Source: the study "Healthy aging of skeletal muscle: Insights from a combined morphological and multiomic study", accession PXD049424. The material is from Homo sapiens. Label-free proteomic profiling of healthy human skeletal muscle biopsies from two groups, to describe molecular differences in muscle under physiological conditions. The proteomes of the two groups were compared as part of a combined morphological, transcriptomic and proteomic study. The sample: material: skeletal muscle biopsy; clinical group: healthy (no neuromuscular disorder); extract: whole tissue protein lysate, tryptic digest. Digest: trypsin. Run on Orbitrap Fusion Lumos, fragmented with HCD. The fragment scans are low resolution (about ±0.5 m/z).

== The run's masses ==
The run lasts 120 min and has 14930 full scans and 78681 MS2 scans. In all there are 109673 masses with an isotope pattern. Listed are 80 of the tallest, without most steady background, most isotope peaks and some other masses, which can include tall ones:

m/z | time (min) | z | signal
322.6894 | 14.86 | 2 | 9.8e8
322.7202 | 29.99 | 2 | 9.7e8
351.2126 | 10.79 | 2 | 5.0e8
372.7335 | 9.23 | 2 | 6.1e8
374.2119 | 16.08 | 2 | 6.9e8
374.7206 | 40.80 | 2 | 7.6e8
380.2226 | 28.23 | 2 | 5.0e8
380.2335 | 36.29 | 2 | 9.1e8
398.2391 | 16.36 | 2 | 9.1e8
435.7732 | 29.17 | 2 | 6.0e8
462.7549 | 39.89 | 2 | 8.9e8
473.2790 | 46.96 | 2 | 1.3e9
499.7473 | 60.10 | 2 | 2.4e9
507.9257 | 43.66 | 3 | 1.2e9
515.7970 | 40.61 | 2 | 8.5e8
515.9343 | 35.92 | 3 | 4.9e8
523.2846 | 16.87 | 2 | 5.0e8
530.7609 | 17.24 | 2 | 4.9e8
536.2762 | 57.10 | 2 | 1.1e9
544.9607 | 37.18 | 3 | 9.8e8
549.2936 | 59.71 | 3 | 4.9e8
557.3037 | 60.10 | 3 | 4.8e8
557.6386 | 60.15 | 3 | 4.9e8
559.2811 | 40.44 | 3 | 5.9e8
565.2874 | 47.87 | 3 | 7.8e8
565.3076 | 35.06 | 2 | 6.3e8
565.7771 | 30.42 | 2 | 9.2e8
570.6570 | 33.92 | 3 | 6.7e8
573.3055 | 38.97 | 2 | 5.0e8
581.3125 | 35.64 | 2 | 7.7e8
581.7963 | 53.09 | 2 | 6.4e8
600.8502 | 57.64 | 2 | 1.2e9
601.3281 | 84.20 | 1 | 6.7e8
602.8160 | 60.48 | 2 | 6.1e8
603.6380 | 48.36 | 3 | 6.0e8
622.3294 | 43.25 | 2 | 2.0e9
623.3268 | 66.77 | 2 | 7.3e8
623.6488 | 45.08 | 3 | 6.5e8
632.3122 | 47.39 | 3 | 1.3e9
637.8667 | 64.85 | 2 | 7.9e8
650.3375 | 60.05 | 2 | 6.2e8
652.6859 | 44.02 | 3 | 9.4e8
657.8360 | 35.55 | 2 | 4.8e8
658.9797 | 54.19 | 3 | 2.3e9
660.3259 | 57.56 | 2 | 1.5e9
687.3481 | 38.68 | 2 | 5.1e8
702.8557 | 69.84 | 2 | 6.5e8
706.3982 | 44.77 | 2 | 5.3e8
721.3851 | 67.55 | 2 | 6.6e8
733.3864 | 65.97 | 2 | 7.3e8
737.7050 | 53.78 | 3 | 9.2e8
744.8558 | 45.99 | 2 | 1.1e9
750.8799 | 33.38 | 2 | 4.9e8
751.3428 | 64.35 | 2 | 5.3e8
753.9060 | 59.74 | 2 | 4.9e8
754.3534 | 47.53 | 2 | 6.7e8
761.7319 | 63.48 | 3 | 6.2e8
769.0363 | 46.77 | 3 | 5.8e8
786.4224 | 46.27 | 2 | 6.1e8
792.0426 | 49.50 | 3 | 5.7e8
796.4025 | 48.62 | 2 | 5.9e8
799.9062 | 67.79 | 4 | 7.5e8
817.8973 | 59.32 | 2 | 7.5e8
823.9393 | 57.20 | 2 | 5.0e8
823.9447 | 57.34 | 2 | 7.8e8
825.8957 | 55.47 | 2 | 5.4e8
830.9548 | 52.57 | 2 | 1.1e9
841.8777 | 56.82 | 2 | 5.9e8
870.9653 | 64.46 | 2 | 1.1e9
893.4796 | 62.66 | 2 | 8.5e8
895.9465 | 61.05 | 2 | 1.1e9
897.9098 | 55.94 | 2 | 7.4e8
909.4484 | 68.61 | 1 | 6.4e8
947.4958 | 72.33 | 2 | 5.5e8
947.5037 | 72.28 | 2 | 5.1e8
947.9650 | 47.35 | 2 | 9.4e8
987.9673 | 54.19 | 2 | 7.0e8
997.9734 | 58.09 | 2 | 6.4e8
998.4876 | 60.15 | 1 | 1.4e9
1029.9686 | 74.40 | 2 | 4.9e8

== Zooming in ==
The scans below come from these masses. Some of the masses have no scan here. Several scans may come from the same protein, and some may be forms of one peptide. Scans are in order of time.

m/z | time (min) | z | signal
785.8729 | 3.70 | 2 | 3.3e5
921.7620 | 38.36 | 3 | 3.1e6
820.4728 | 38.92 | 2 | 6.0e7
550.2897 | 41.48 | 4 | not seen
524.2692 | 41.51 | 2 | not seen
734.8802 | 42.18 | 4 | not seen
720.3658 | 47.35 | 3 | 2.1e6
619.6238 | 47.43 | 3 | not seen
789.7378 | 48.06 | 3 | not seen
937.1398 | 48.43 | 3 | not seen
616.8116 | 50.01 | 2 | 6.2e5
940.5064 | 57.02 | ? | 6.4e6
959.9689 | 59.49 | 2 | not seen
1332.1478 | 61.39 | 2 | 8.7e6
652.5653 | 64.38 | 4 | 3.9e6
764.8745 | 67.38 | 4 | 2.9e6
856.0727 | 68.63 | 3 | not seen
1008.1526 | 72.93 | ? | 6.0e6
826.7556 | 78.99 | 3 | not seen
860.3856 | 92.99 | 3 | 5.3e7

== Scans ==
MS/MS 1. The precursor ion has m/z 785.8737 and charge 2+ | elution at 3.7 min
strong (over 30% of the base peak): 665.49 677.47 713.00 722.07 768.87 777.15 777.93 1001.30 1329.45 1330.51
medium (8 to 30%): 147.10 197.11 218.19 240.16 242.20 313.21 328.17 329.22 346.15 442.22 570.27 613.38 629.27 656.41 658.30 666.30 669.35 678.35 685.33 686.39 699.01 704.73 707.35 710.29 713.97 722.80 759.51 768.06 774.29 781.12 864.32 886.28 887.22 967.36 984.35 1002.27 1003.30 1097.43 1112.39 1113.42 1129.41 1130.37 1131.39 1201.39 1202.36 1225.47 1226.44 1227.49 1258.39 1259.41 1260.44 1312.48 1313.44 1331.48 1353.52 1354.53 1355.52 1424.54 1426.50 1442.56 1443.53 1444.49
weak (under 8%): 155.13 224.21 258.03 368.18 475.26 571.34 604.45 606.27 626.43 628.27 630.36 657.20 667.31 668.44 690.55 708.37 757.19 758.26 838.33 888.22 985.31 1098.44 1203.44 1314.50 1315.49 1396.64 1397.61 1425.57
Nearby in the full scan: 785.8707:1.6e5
Suggested sequence: KLAEKDEEMEQAK with a sodium ion in place of a proton (+21.982 Da) (unlocalised) (confidence 90%)
Source protein: Myosin-7 (MYH7, P12883) (or a close relative)
Fragment annotation:
mz,ion
722.07,y12^2+
777.15,prec-H2O^2+
713.00,b12^2+ or y12-H2O^2+
665.49,y11^2+
1329.45,y11
1001.30,y8
677.47,b11^2+
218.19,y2
1129.41,y9
1258.39,y10
1259.41,y10 isotope
1002.27,y8 isotope
886.28,y7
1225.47,b10
346.15,y3
1442.56,y12
147.10,y1
570.27,b5
313.21,b3
685.33,b6
442.22,b4
1353.52,b11
242.20,b2
1112.39,y9-NH3
887.22,y7 isotope
1312.48,y11-NH3
328.17,y3-H2O
613.38,b10^2+
1424.54,b12
1313.44,y11-NH3 isotope
757.19,y6
224.21,b2-H2O
1396.64,a12
606.27,y5
475.26,y4
571.34,b5 isotope

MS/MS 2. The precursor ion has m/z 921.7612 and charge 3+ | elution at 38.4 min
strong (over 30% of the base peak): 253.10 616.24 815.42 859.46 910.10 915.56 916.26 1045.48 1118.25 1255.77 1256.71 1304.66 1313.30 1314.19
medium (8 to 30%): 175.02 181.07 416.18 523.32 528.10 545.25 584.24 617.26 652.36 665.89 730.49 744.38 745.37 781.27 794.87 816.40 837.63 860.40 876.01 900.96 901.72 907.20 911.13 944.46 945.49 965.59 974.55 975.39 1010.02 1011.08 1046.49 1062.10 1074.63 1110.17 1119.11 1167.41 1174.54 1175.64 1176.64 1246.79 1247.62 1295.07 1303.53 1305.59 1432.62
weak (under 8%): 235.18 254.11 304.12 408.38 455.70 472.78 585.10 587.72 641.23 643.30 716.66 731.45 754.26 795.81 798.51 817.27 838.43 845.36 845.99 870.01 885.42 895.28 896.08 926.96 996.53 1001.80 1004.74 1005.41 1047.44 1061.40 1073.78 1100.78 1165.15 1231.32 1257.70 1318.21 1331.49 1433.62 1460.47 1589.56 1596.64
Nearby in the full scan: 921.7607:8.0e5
Suggested sequence: HDC[Carbamidomethyl]DLLREQYEEETEAKAELQR with an M+1 precursor (confidence 90%)
Source protein: Myosin-7 (MYH7, P12883) (or a close relative)
Fragment annotation:
mz,ion
1255.77,y20^2+
1313.30,y21^2+
915.56,prec-H2O^3+
1118.25,y18^2+
253.10,b2
859.46,b13^2+
616.24,y5
910.10,b14^2+
1045.48,y9
815.42,y7
730.49,b11^2+
1175.64,y19^2+
1303.53,y11
744.38,y6
794.87,b12^2+
837.63,y20^3+
1174.54,y10
974.55,b15^2+
944.46,y8
816.40,y7 isotope
584.24,b9^2+
528.10,b4
1046.49,y9 isotope
1010.02,b16^2+
545.25,y4
416.18,y3
523.32,y9^2+
1167.41,b9
175.02,y1
945.49,y8 isotope
665.89,b10^2+
876.01,y21^3+
1432.62,y12
617.26,y5 isotope
652.36,y11^2+
745.37,y6 isotope
1295.07,b21^2+
900.96,b14-H2O^2+
587.72,y10^2+
1005.41,y16^2+
408.38,y7^2+
1433.62,y12 isotope
1061.40,y17^2+
926.96,y15^2+
455.70,b7^2+
643.30,y11-H2O^2+
754.26,b6
641.23,b5

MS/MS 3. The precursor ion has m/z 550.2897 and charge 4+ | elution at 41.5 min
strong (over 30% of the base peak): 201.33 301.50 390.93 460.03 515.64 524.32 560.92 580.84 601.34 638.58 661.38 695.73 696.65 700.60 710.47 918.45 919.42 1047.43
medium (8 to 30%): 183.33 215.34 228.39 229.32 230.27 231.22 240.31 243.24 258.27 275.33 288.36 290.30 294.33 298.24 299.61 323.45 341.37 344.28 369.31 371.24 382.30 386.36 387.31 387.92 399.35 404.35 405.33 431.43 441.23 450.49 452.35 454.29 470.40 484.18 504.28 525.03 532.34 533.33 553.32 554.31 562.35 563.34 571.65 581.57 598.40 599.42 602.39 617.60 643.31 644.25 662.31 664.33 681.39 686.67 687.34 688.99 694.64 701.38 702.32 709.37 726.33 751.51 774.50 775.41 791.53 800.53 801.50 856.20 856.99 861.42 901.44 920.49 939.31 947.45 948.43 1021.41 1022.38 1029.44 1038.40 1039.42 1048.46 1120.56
Suggested sequence: VKLEQQ[Ammonia-loss]VDDLEGSLEQEKK (confidence 30%) / VKLEQ[Ammonia-loss]QVDDLEGSLEQEKK (confidence 5%)
The doubt is over which residue is modified.
Source protein: Myosin-7 (MYH7, P12883) (or a close relative), if the peptide is right
Fragment annotation for the first candidate:
mz,ion
918.45,y8
460.03,y8^2+
695.73,y12^2+
919.42,y8 isotope
638.58,y11^2+
1047.43,y9
580.84,y10^2+
700.60,y18^3+
661.38,y5
524.32,y9^2+
774.50,y6
275.33,y2
1038.40,b9
709.37,b6
532.34,y4
341.37,b3
1048.46,y9 isotope
775.41,y6 isotope
861.42,y7
1039.42,b9 isotope
598.40,b5
470.40,b4
662.31,y5 isotope
404.35,y3
533.33,y4 isotope

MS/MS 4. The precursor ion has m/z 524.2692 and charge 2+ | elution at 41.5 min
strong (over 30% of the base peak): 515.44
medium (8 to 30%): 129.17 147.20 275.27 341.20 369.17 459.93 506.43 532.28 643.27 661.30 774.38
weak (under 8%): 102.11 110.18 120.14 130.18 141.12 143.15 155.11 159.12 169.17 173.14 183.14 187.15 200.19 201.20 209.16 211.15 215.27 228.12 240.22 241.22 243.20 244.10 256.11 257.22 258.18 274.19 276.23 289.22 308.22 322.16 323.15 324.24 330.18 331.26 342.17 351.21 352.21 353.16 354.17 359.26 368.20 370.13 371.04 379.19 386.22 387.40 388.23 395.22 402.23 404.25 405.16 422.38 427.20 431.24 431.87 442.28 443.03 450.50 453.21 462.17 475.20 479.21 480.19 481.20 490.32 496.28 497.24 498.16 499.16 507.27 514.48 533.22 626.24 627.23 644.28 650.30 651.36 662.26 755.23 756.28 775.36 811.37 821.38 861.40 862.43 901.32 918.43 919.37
Suggested sequence: EGSLEQEKK (confidence 99%)
Source protein: Myosin-7 (MYH7, P12883) (or a close relative)
Fragment annotation:
mz,ion
515.44,prec-H2O^2+
661.30,y5
275.27,y2
147.20,y1
459.93,y8^2+
532.28,y4
129.17,y1-H2O
369.17,b4-H2O
774.38,y6
643.27,y5-H2O
861.40,y7
662.26,y5 isotope
498.16,b5-H2O
431.24,y7^2+
256.11,b3-H2O
404.25,y3
386.22,y3-H2O
626.24,b6-H2O
918.43,y8
187.15,b2
274.19,b3
533.22,y4 isotope
775.36,y6 isotope
370.13,b4-H2O isotope
102.11,a1
901.32,b8
919.37,y8 isotope
755.23,b7-H2O
862.43,y7 isotope
159.12,a2
499.16,b5-H2O isotope
405.16,y3 isotope

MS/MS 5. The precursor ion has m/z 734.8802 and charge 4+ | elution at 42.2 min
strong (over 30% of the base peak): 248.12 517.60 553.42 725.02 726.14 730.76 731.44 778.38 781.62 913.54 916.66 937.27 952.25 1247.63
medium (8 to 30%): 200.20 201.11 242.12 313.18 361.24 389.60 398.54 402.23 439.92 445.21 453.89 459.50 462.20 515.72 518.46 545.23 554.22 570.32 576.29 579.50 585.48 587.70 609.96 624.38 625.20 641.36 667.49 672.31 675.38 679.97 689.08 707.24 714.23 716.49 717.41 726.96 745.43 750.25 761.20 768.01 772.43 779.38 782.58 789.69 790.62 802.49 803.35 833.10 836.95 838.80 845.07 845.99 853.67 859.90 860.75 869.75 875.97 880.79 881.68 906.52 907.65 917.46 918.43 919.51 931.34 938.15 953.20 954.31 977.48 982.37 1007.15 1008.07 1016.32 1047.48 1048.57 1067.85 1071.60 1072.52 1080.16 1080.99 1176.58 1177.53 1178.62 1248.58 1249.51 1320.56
Suggested sequence: KALQEAHQQALDDLQAEEDKVNTLTK (confidence 99%)
Source protein: Myosin-7 (MYH7, P12883)
Fragment annotation:
mz,ion
725.02,b13^2+
913.54,y24^3+
553.42,b10^2+
248.12,y2
778.38,b7
1247.63,y11
952.25,y17^2+
916.66,y16^2+
781.62,b14^2+
517.60,b9^2+
453.89,b8^2+
918.43,y8
906.52,b8
1047.48,y9
1176.58,y10
859.90,y15^2+
803.35,y7
675.38,y6
667.49,b12^2+
576.29,y5
779.38,b7 isotope
609.96,b11^2+
907.65,b8 isotope
313.18,b3
462.20,y4
641.36,b6
919.51,y8 isotope
802.49,y14^2+
1177.53,y10 isotope
570.32,b5
1080.16,y19^2+
361.24,y3
200.20,b2

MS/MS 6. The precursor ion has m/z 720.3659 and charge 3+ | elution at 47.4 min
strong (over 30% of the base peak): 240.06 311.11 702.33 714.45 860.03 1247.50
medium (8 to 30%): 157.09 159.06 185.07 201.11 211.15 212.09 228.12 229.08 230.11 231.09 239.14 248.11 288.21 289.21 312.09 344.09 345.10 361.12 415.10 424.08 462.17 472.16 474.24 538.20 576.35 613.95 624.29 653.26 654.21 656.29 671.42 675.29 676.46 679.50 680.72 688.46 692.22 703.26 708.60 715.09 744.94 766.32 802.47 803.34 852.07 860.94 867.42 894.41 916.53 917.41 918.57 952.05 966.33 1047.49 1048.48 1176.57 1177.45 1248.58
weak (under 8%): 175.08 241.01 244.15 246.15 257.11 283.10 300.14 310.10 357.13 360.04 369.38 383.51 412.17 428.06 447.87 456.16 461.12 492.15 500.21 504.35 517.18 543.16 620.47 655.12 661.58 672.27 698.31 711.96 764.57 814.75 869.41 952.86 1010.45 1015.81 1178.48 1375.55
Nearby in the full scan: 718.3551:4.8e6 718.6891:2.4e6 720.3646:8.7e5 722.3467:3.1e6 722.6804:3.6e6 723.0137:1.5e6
Relative to scan 5, the neutral mass is about 777.42 Da lighter. Recurring here: scan 5's y8, y9, y10, y11, y14^2+, y15^2+, y16^2+ and y17^2+.
Suggested sequence: QQALDDLQAEEDKVNTLTK (confidence 99%)
Source protein: Myosin-7 (MYH7, P12883)
Fragment annotation:
mz,ion
240.06,b2-NH3
860.03,y15^2+
311.11,b3-NH3
1247.50,y11
714.45,prec-H2O^3+
653.26,b6-H2O
952.05,y17^2+
248.11,y2
766.32,b7-H2O
1176.57,y10
802.47,y14^2+
576.35,y5
916.53,y16^2+
1248.58,y11 isotope
1047.49,y9
239.14,b2-H2O
624.29,y11^2+
918.57,y8
675.29,y6
894.41,b8-H2O
462.17,y4
229.08,a2
1177.45,y10 isotope
744.94,y13^2+
688.46,y12^2+
538.20,b5-H2O
231.09,y2-NH3
361.12,y3
1048.48,y9 isotope
310.10,b3-H2O
300.14,a3
257.11,b2
1375.55,y12
492.15,b9^2+

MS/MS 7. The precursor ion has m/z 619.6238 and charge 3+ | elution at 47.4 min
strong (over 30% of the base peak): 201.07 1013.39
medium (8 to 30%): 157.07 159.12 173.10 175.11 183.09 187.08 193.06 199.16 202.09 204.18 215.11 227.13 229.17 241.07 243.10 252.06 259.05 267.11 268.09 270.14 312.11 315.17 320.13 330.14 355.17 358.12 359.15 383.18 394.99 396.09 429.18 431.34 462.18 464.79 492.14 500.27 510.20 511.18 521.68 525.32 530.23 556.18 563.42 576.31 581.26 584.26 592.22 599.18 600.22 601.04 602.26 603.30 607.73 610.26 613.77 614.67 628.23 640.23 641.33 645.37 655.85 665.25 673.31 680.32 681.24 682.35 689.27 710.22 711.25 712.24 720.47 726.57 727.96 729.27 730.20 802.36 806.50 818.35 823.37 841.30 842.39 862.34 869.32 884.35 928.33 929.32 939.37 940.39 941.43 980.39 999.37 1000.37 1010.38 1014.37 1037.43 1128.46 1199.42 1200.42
Suggested sequence: QSALEEAEASLEHEEGK (confidence 99%)
Source protein: Myosin-7 (MYH7, P12883) (or a close relative)
Fragment annotation:
mz,ion
201.07,b4^2+
999.37,y9
710.22,y6-H2O
928.33,y8
729.27,b7 or y13^2+
599.18,y5
1000.37,y9 isotope
259.05,a3
841.30,y7
640.23,b6-H2O
204.18,y2
1199.42,y11
500.27,y9^2+
1128.46,y10
464.79,y8^2+
462.18,y4
1200.42,y11 isotope

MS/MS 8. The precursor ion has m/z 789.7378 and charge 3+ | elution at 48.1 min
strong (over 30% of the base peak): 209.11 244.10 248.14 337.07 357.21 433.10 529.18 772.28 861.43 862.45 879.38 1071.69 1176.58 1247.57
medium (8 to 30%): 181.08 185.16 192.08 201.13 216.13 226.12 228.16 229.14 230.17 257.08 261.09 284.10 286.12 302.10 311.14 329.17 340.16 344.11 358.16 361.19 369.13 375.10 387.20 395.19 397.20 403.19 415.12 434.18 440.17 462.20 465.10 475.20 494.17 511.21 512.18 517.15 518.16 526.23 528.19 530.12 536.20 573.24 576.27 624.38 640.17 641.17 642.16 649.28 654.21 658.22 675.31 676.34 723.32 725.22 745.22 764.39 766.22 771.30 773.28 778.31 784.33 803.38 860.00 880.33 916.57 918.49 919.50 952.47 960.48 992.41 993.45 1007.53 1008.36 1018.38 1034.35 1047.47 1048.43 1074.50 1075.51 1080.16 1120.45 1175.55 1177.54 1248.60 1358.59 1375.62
Relative to scan 6, this peptide measures about 208.12 Da heavier. Recurring here: scan 6's y9, y10, y11, y11^2+, y12, y15^2+, y16^2+ and y17^2+. Shifted by that mass: that scan's b2 to 465.10 (b4 here).
Suggested sequence: AHQQALDDLQAEEDKVNTLTK (confidence 90%)
Source protein: Myosin-7 (MYH7, P12883)
Fragment annotation:
mz,ion
209.11,b2
879.38,b8
337.07,b3
1247.57,y11
248.14,y2
1176.58,y10
1248.60,y11 isotope
1047.47,y9
675.31,y6
536.20,b5
992.41,b9
1177.54,y10 isotope
465.10,b4
649.28,b6
624.38,y11^2+
880.33,b8 isotope
181.08,a2 or y3^2+
576.27,y5
1080.16,y19^2+
952.47,y17^2+
918.49,y8
725.22,b13^2+
860.00,y15^2+
916.57,y16^2+
518.16,b5-H2O
1375.62,y12
993.45,b9 isotope
676.34,y6 isotope
1120.45,b10
803.38,y7
440.17,b8^2+
1048.43,y9 isotope
462.20,y4
361.19,y3
764.39,b7
919.50,y8 isotope

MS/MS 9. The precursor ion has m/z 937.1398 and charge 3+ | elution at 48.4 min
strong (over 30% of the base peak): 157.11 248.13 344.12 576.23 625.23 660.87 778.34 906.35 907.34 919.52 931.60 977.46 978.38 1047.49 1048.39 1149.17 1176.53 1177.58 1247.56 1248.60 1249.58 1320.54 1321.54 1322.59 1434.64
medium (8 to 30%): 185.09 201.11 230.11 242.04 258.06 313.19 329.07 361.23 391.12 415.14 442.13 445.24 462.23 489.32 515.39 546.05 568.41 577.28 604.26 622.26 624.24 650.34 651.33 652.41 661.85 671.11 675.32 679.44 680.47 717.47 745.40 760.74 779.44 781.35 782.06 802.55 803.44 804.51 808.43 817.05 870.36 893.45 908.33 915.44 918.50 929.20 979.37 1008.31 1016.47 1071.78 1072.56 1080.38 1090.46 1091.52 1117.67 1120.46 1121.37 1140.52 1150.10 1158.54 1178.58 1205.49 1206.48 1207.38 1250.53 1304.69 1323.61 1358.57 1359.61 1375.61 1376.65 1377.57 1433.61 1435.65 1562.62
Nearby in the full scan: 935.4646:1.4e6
Suggested sequence: ALQEAHQQALDDLQAEEDKVNTLTK with an M+1 precursor (confidence 85%)
Source protein: Myosin-7 (MYH7, P12883)
Fragment annotation:
mz,ion
1248.60,y22^2+
1247.56,y11
248.13,y2
1320.54,b12
1176.53,y10
977.46,b9
660.87,b12^2+
1177.58,y10 isotope
906.35,b8
1047.49,y9
344.12,y3-NH3
157.11,a2
576.23,y5
1048.39,y9 isotope
778.34,b7
1358.57,y12-NH3
1433.61,b13
803.44,y7
650.34,b6
1359.61,y12-NH3 isotope
675.32,y6
1205.49,b11
918.50,y8
185.09,b2
442.13,b4
489.32,b9^2+
1072.56,b10-H2O
1090.46,b10
679.44,y12-H2O^2+
313.19,b3
230.11,y2-H2O
1375.61,y12
1016.47,y18^2+
781.35,b14^2+
445.24,y4-NH3
802.55,y14^2+
717.47,b13^2+
624.24,y11^2+
622.26,a6
1158.54,y10-H2O
361.23,y3
779.44,b7 isotope
462.23,y4

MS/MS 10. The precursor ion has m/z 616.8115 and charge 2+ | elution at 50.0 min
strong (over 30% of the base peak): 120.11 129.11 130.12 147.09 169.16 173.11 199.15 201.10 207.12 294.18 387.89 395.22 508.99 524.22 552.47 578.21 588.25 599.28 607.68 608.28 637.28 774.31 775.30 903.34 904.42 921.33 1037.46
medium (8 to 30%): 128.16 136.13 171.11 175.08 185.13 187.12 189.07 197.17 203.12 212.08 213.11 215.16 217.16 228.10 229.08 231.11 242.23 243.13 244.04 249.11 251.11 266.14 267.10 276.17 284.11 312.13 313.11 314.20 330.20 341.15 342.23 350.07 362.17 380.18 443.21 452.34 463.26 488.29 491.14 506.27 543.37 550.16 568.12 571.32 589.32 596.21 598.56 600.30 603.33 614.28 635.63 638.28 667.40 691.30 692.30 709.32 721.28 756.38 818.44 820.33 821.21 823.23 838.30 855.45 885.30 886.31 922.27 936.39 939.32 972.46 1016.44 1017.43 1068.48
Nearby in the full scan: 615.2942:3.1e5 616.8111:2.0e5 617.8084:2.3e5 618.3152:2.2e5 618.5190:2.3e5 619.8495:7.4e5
Suggested sequence: ESLEHLETFK (confidence 99%)
Source protein: Myosin-7 (MYH7, P12883) (or a close relative)
Fragment annotation:
mz,ion
607.68,prec-H2O^2+
903.34,y7
774.31,y6
129.11,y1-H2O
147.09,y1
552.47,y9^2+
904.42,y7 isotope
637.28,y5
294.18,y2
387.89,y6^2+
120.11,F immonium
508.99,y8^2+
524.22,y4
395.22,y3
578.21,b5-H2O
775.30,y6 isotope
312.13,b3-H2O
820.33,b7-H2O
217.16,b2
1016.44,y8
939.32,b8
709.32,b6
452.34,y7^2+
276.17,y2-H2O
596.21,b5
189.07,a2
506.27,y4-H2O
691.30,b6-H2O
638.28,y5 isotope
1017.43,y8 isotope
838.30,b7
821.21,b7-H2O isotope
1068.48,b9-H2O
756.38,y6-H2O
330.20,b3

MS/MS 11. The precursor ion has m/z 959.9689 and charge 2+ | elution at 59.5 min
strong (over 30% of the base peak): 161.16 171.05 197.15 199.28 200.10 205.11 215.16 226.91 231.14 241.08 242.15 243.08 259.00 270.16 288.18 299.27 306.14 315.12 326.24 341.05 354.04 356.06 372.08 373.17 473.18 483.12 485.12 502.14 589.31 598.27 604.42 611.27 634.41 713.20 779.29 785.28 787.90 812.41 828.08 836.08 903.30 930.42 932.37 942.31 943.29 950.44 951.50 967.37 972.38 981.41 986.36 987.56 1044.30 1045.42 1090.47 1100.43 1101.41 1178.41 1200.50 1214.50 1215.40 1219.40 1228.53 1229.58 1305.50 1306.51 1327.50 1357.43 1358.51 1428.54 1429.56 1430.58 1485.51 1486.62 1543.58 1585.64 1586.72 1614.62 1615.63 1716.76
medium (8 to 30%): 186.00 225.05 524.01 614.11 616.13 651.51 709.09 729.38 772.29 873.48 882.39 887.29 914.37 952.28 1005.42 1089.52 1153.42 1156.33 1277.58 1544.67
Suggested sequence: ELEEISERLEEAGGATSV (confidence 99%)
Source protein: Myosin-7 (MYH7, P12883) (or a close relative)
Fragment annotation:
mz,ion
372.08,b3
1305.50,y13
243.08,b2
205.11,y2
986.36,b8
354.04,b3-H2O
1428.54,b12
306.14,y3
483.12,b4-H2O
1228.53,b10
1089.52,y11
614.11,b5
772.29,b14^2+
225.05,b2-H2O

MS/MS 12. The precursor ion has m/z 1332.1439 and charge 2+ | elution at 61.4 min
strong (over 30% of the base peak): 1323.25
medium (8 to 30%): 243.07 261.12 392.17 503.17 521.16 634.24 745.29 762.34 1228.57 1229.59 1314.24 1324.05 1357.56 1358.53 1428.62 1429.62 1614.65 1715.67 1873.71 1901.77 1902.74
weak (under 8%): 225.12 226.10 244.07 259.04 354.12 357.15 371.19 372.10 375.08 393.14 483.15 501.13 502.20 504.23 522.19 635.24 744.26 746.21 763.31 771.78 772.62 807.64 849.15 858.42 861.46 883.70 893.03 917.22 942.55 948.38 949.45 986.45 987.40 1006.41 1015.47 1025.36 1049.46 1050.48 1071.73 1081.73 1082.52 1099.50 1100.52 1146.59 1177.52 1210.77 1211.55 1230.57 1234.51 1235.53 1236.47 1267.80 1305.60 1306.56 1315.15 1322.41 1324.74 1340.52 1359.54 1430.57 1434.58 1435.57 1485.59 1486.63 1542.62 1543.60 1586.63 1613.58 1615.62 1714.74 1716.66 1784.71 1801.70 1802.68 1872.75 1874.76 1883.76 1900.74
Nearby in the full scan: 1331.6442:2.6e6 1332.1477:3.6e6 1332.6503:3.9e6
Suggested sequence: unknown

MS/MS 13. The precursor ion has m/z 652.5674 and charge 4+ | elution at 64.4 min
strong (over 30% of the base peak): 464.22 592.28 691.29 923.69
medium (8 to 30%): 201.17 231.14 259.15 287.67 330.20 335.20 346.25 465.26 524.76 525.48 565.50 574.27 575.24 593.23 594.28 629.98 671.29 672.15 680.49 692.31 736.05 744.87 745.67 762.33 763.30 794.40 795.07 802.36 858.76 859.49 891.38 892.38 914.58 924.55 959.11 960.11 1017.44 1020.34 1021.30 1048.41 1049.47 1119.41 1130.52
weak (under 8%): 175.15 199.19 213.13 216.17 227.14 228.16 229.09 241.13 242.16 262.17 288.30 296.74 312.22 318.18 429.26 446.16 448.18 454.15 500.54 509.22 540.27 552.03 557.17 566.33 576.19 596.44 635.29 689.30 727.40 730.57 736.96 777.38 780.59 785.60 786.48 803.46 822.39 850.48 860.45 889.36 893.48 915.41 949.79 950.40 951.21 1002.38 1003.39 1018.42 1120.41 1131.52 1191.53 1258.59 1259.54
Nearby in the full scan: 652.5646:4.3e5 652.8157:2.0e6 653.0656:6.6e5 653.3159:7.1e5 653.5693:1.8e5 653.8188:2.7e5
Suggested sequence: KKMDADLSQLQTEVEEAVQEC[Carbamidomethyl]R (confidence 99%)
Source protein: Myosin-7 (MYH7, P12883)
Fragment annotation:
mz,ion
592.28,y4
691.29,y5
464.22,y3
923.69,b16^2+
959.11,b17^2+
593.23,y4 isotope
335.20,y2
762.33,y6
744.87,b13^2+
575.24,y4-NH3
891.38,y7
794.40,b14^2+
1020.34,y8
692.31,y5 isotope
574.27,b5
736.05,b13-H2O^2+
465.26,y3 isotope
629.98,b11^2+
892.38,y7 isotope
287.67,b5^2+
1017.44,b9 or y17^2+
346.25,y5^2+
1130.52,b10
671.29,b6-H2O or b12-H2O^2+
802.36,b7
680.49,b12^2+
763.30,y6 isotope
1119.41,y9
914.58,b16-H2O^2+
1021.30,y8 isotope
175.15,y1
229.09,a2
509.22,b9^2+
1131.52,b10 isotope
1120.41,y9 isotope
689.30,b6
576.19,y4-NH3 isotope
1258.59,b11
803.46,b7 isotope
1003.39,y8-NH3
1259.54,b11 isotope
889.36,b8
1002.38,y8-H2O

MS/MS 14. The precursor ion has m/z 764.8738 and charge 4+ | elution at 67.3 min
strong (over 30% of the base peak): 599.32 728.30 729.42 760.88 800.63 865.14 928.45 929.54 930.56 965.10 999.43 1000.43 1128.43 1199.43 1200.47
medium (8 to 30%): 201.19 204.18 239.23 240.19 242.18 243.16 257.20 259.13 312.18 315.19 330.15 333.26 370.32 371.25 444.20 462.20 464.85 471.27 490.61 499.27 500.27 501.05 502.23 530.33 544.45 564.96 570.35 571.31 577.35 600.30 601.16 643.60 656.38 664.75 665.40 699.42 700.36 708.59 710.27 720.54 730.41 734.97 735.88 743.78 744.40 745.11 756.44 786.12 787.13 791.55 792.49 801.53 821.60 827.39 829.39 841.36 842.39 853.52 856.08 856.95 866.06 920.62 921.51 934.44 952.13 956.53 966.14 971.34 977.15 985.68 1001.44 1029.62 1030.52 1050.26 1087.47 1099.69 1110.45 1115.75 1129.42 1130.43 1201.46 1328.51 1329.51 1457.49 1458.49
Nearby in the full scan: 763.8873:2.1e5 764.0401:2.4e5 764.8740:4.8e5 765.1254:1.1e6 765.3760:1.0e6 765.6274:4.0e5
Against scan 7, this peptide measures about 1199.62 Da heavier. The peaks in common include that scan's y4, y5, y7, y8, y8^2+, y9, y10 and y11. Moved by the same mass, divided by the ion's charge: that scan's b4^2+ to 800.63 (b14^2+ here).
Suggested sequence: KQLEAEKMELQSALEEAEASLEHEEGK (confidence 99%)
Source protein: Myosin-7 (MYH7, P12883)
Fragment annotation:
mz,ion
865.14,b15^2+ or y16^2+
928.45,y8
999.43,y9
800.63,b14^2+
599.32,y5
1128.43,y10
965.10,b17^2+
728.30,y6
1000.43,y9 isotope
1199.43,y11
699.42,b6
464.85,y8^2+
841.36,y7
204.18,y2
1328.51,y12 or b11
1129.42,y10 isotope
786.12,y14^2+
743.78,b13^2+
1029.62,b18^2+
842.39,y7 isotope
1457.49,y13
985.68,y18^2+
462.20,y4
856.08,b15-H2O^2+ or y16-H2O^2+
700.36,b6 isotope
564.96,y10^2+
821.60,y15^2+
499.27,b4
333.26,y3
1050.26,y19^2+
708.59,b12^2+
544.45,b9^2+
664.75,b11^2+ or y12^2+
1458.49,y13 isotope
444.20,y4-H2O
1110.45,y10-H2O
710.27,y6-H2O or b19^3+
370.32,b3
1087.47,b9
827.39,b7
570.35,b5
1115.75,y20^2+
257.20,b2

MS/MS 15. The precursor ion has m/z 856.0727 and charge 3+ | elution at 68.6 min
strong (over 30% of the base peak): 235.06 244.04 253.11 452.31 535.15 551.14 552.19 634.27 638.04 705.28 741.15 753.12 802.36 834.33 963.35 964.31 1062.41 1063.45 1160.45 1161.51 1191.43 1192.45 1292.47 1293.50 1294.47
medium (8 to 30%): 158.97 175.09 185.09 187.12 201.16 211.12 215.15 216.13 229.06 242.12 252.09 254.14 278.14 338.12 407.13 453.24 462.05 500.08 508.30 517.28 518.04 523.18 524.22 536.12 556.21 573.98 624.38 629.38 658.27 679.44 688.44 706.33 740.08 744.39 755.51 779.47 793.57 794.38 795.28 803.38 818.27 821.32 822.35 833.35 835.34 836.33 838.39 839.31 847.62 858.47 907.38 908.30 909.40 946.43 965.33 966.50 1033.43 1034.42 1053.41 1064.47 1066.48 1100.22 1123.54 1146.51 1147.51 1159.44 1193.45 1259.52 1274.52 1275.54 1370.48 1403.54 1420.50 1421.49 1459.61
Suggested sequence: KKM[Oxidation]DADLSQLQTEVEEAVQECR (confidence 99%)
Source protein: Myosin-7 (MYH7, P12883)
Fragment annotation:
mz,ion
963.35,y8
1292.47,y11
1062.41,y9
1293.50,y11 isotope
1191.43,y10
964.31,y8 isotope
1063.45,y9 isotope
705.28,y6 or b6
834.33,y7
535.15,y4
638.04,b11^2+
634.27,y5
1192.45,y10 isotope
753.12,b13^2+
802.36,b14^2+
1421.49,y12 isotope
1420.50,y12
835.34,y7 isotope
1146.51,b10
1033.43,b9
679.44,b12-H2O^2+
407.13,y3
278.14,y2
229.06,a2
573.98,b10^2+
175.09,y1
1403.54,y12-NH3
818.27,b7
1034.42,b9 isotope
688.44,b12^2+
1275.54,y11-NH3
536.12,y4 isotope
1274.52,b11 or y11-H2O

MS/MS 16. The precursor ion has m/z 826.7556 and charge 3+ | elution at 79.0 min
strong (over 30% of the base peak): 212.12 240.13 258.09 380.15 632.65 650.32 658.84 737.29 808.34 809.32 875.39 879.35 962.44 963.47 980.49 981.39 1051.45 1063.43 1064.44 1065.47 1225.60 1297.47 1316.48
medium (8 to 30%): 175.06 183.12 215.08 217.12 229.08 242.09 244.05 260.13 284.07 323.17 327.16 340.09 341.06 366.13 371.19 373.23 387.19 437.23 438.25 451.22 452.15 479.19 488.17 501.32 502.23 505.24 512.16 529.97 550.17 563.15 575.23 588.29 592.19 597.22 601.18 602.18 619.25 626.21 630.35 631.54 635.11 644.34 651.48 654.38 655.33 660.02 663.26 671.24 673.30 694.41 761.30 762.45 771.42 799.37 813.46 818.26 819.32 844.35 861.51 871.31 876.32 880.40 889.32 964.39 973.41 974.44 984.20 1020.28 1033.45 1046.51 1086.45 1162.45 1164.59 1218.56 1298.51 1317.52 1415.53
Suggested sequence: EKSEFKLELD[Dehydrated]DVTSNMEQIIK (confidence 30%) / EKSE[Dehydrated]FKLELDDVTSNMEQIIK (confidence 20%) / EKS[Dehydrated]EFKLELDDVTSNMEQIIK (confidence 15%) / EKSEFKLELDD[Dehydrated]VTSNMEQIIK (confidence 10%)
The doubt is over which residue is modified.
Source protein: Myosin-7 (MYH7, P12883) (or a close relative), if the peptide is right
Fragment annotation for the first candidate:
mz,ion
1063.43,y9
658.84,b11^2+
962.44,y8
1064.44,y9 isotope
980.49,b17-H2O^2+
963.47,y8 isotope
875.39,y7
258.09,b2
1316.48,b11
601.18,b10^2+
761.30,y6
501.32,y4
630.35,y5
973.41,b8-H2O
1317.52,b11 isotope
373.23,y3
260.13,y2
844.35,b7-H2O
876.32,y7 isotope
242.09,y2-H2O
1162.45,y10

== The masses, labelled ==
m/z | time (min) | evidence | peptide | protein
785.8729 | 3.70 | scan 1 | KLAEKDEEMEQAK + a sodium ion in place of a proton (+21.982 Da) (site open) | MYH7 (or a close relative)
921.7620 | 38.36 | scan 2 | HDC[Carbamidomethyl]DLLREQYEEETEAKAELQR with an M+1 precursor | MYH7 (or a close relative)
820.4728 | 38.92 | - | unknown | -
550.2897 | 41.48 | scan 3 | VKLEQQ[Ammonia-loss]VDDLEGSLEQEKK (only a guess) | MYH7 (or a close relative), if the peptide is right
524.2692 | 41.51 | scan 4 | EGSLEQEKK | MYH7 (or a close relative)
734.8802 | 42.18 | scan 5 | KALQEAHQQALDDLQAEEDKVNTLTK | MYH7
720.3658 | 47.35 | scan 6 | QQALDDLQAEEDKVNTLTK | MYH7
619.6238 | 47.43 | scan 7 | QSALEEAEASLEHEEGK | MYH7 (or a close relative)
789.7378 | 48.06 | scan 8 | AHQQALDDLQAEEDKVNTLTK | MYH7
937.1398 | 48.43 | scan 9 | ALQEAHQQALDDLQAEEDKVNTLTK with an M+1 precursor | MYH7
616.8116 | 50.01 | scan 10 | ESLEHLETFK | MYH7 (or a close relative)
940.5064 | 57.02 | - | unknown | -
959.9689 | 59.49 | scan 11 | ELEEISERLEEAGGATSV | MYH7 (or a close relative)
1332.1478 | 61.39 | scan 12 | unknown | -
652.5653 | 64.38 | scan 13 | KKMDADLSQLQTEVEEAVQEC[Carbamidomethyl]R | MYH7
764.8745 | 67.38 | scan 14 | KQLEAEKMELQSALEEAEASLEHEEGK | MYH7
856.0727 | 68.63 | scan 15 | KKM[Oxidation]DADLSQLQTEVEEAVQECR | MYH7
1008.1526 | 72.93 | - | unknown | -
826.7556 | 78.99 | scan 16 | EKSEFKLELD[Dehydrated]DVTSNMEQIIK (only a guess) | MYH7 (or a close relative), if the peptide is right
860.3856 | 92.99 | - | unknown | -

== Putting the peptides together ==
- Scans 1, 2, 4, 5, 6, 7, 8, 9, 10, 11, 13, 14 and 15: 12 peptides of Myosin-7 (MYH7, P12883). These scans cover residues 997-1022, 1035-1043, 1142-1159, 1338-1359, 1490-1499, 1531-1557, 1575-1587 and 1728-1749 of its 1935 residues. 6 of the peptides could also come from a close relative. Scans 3 and 16 may belong here too.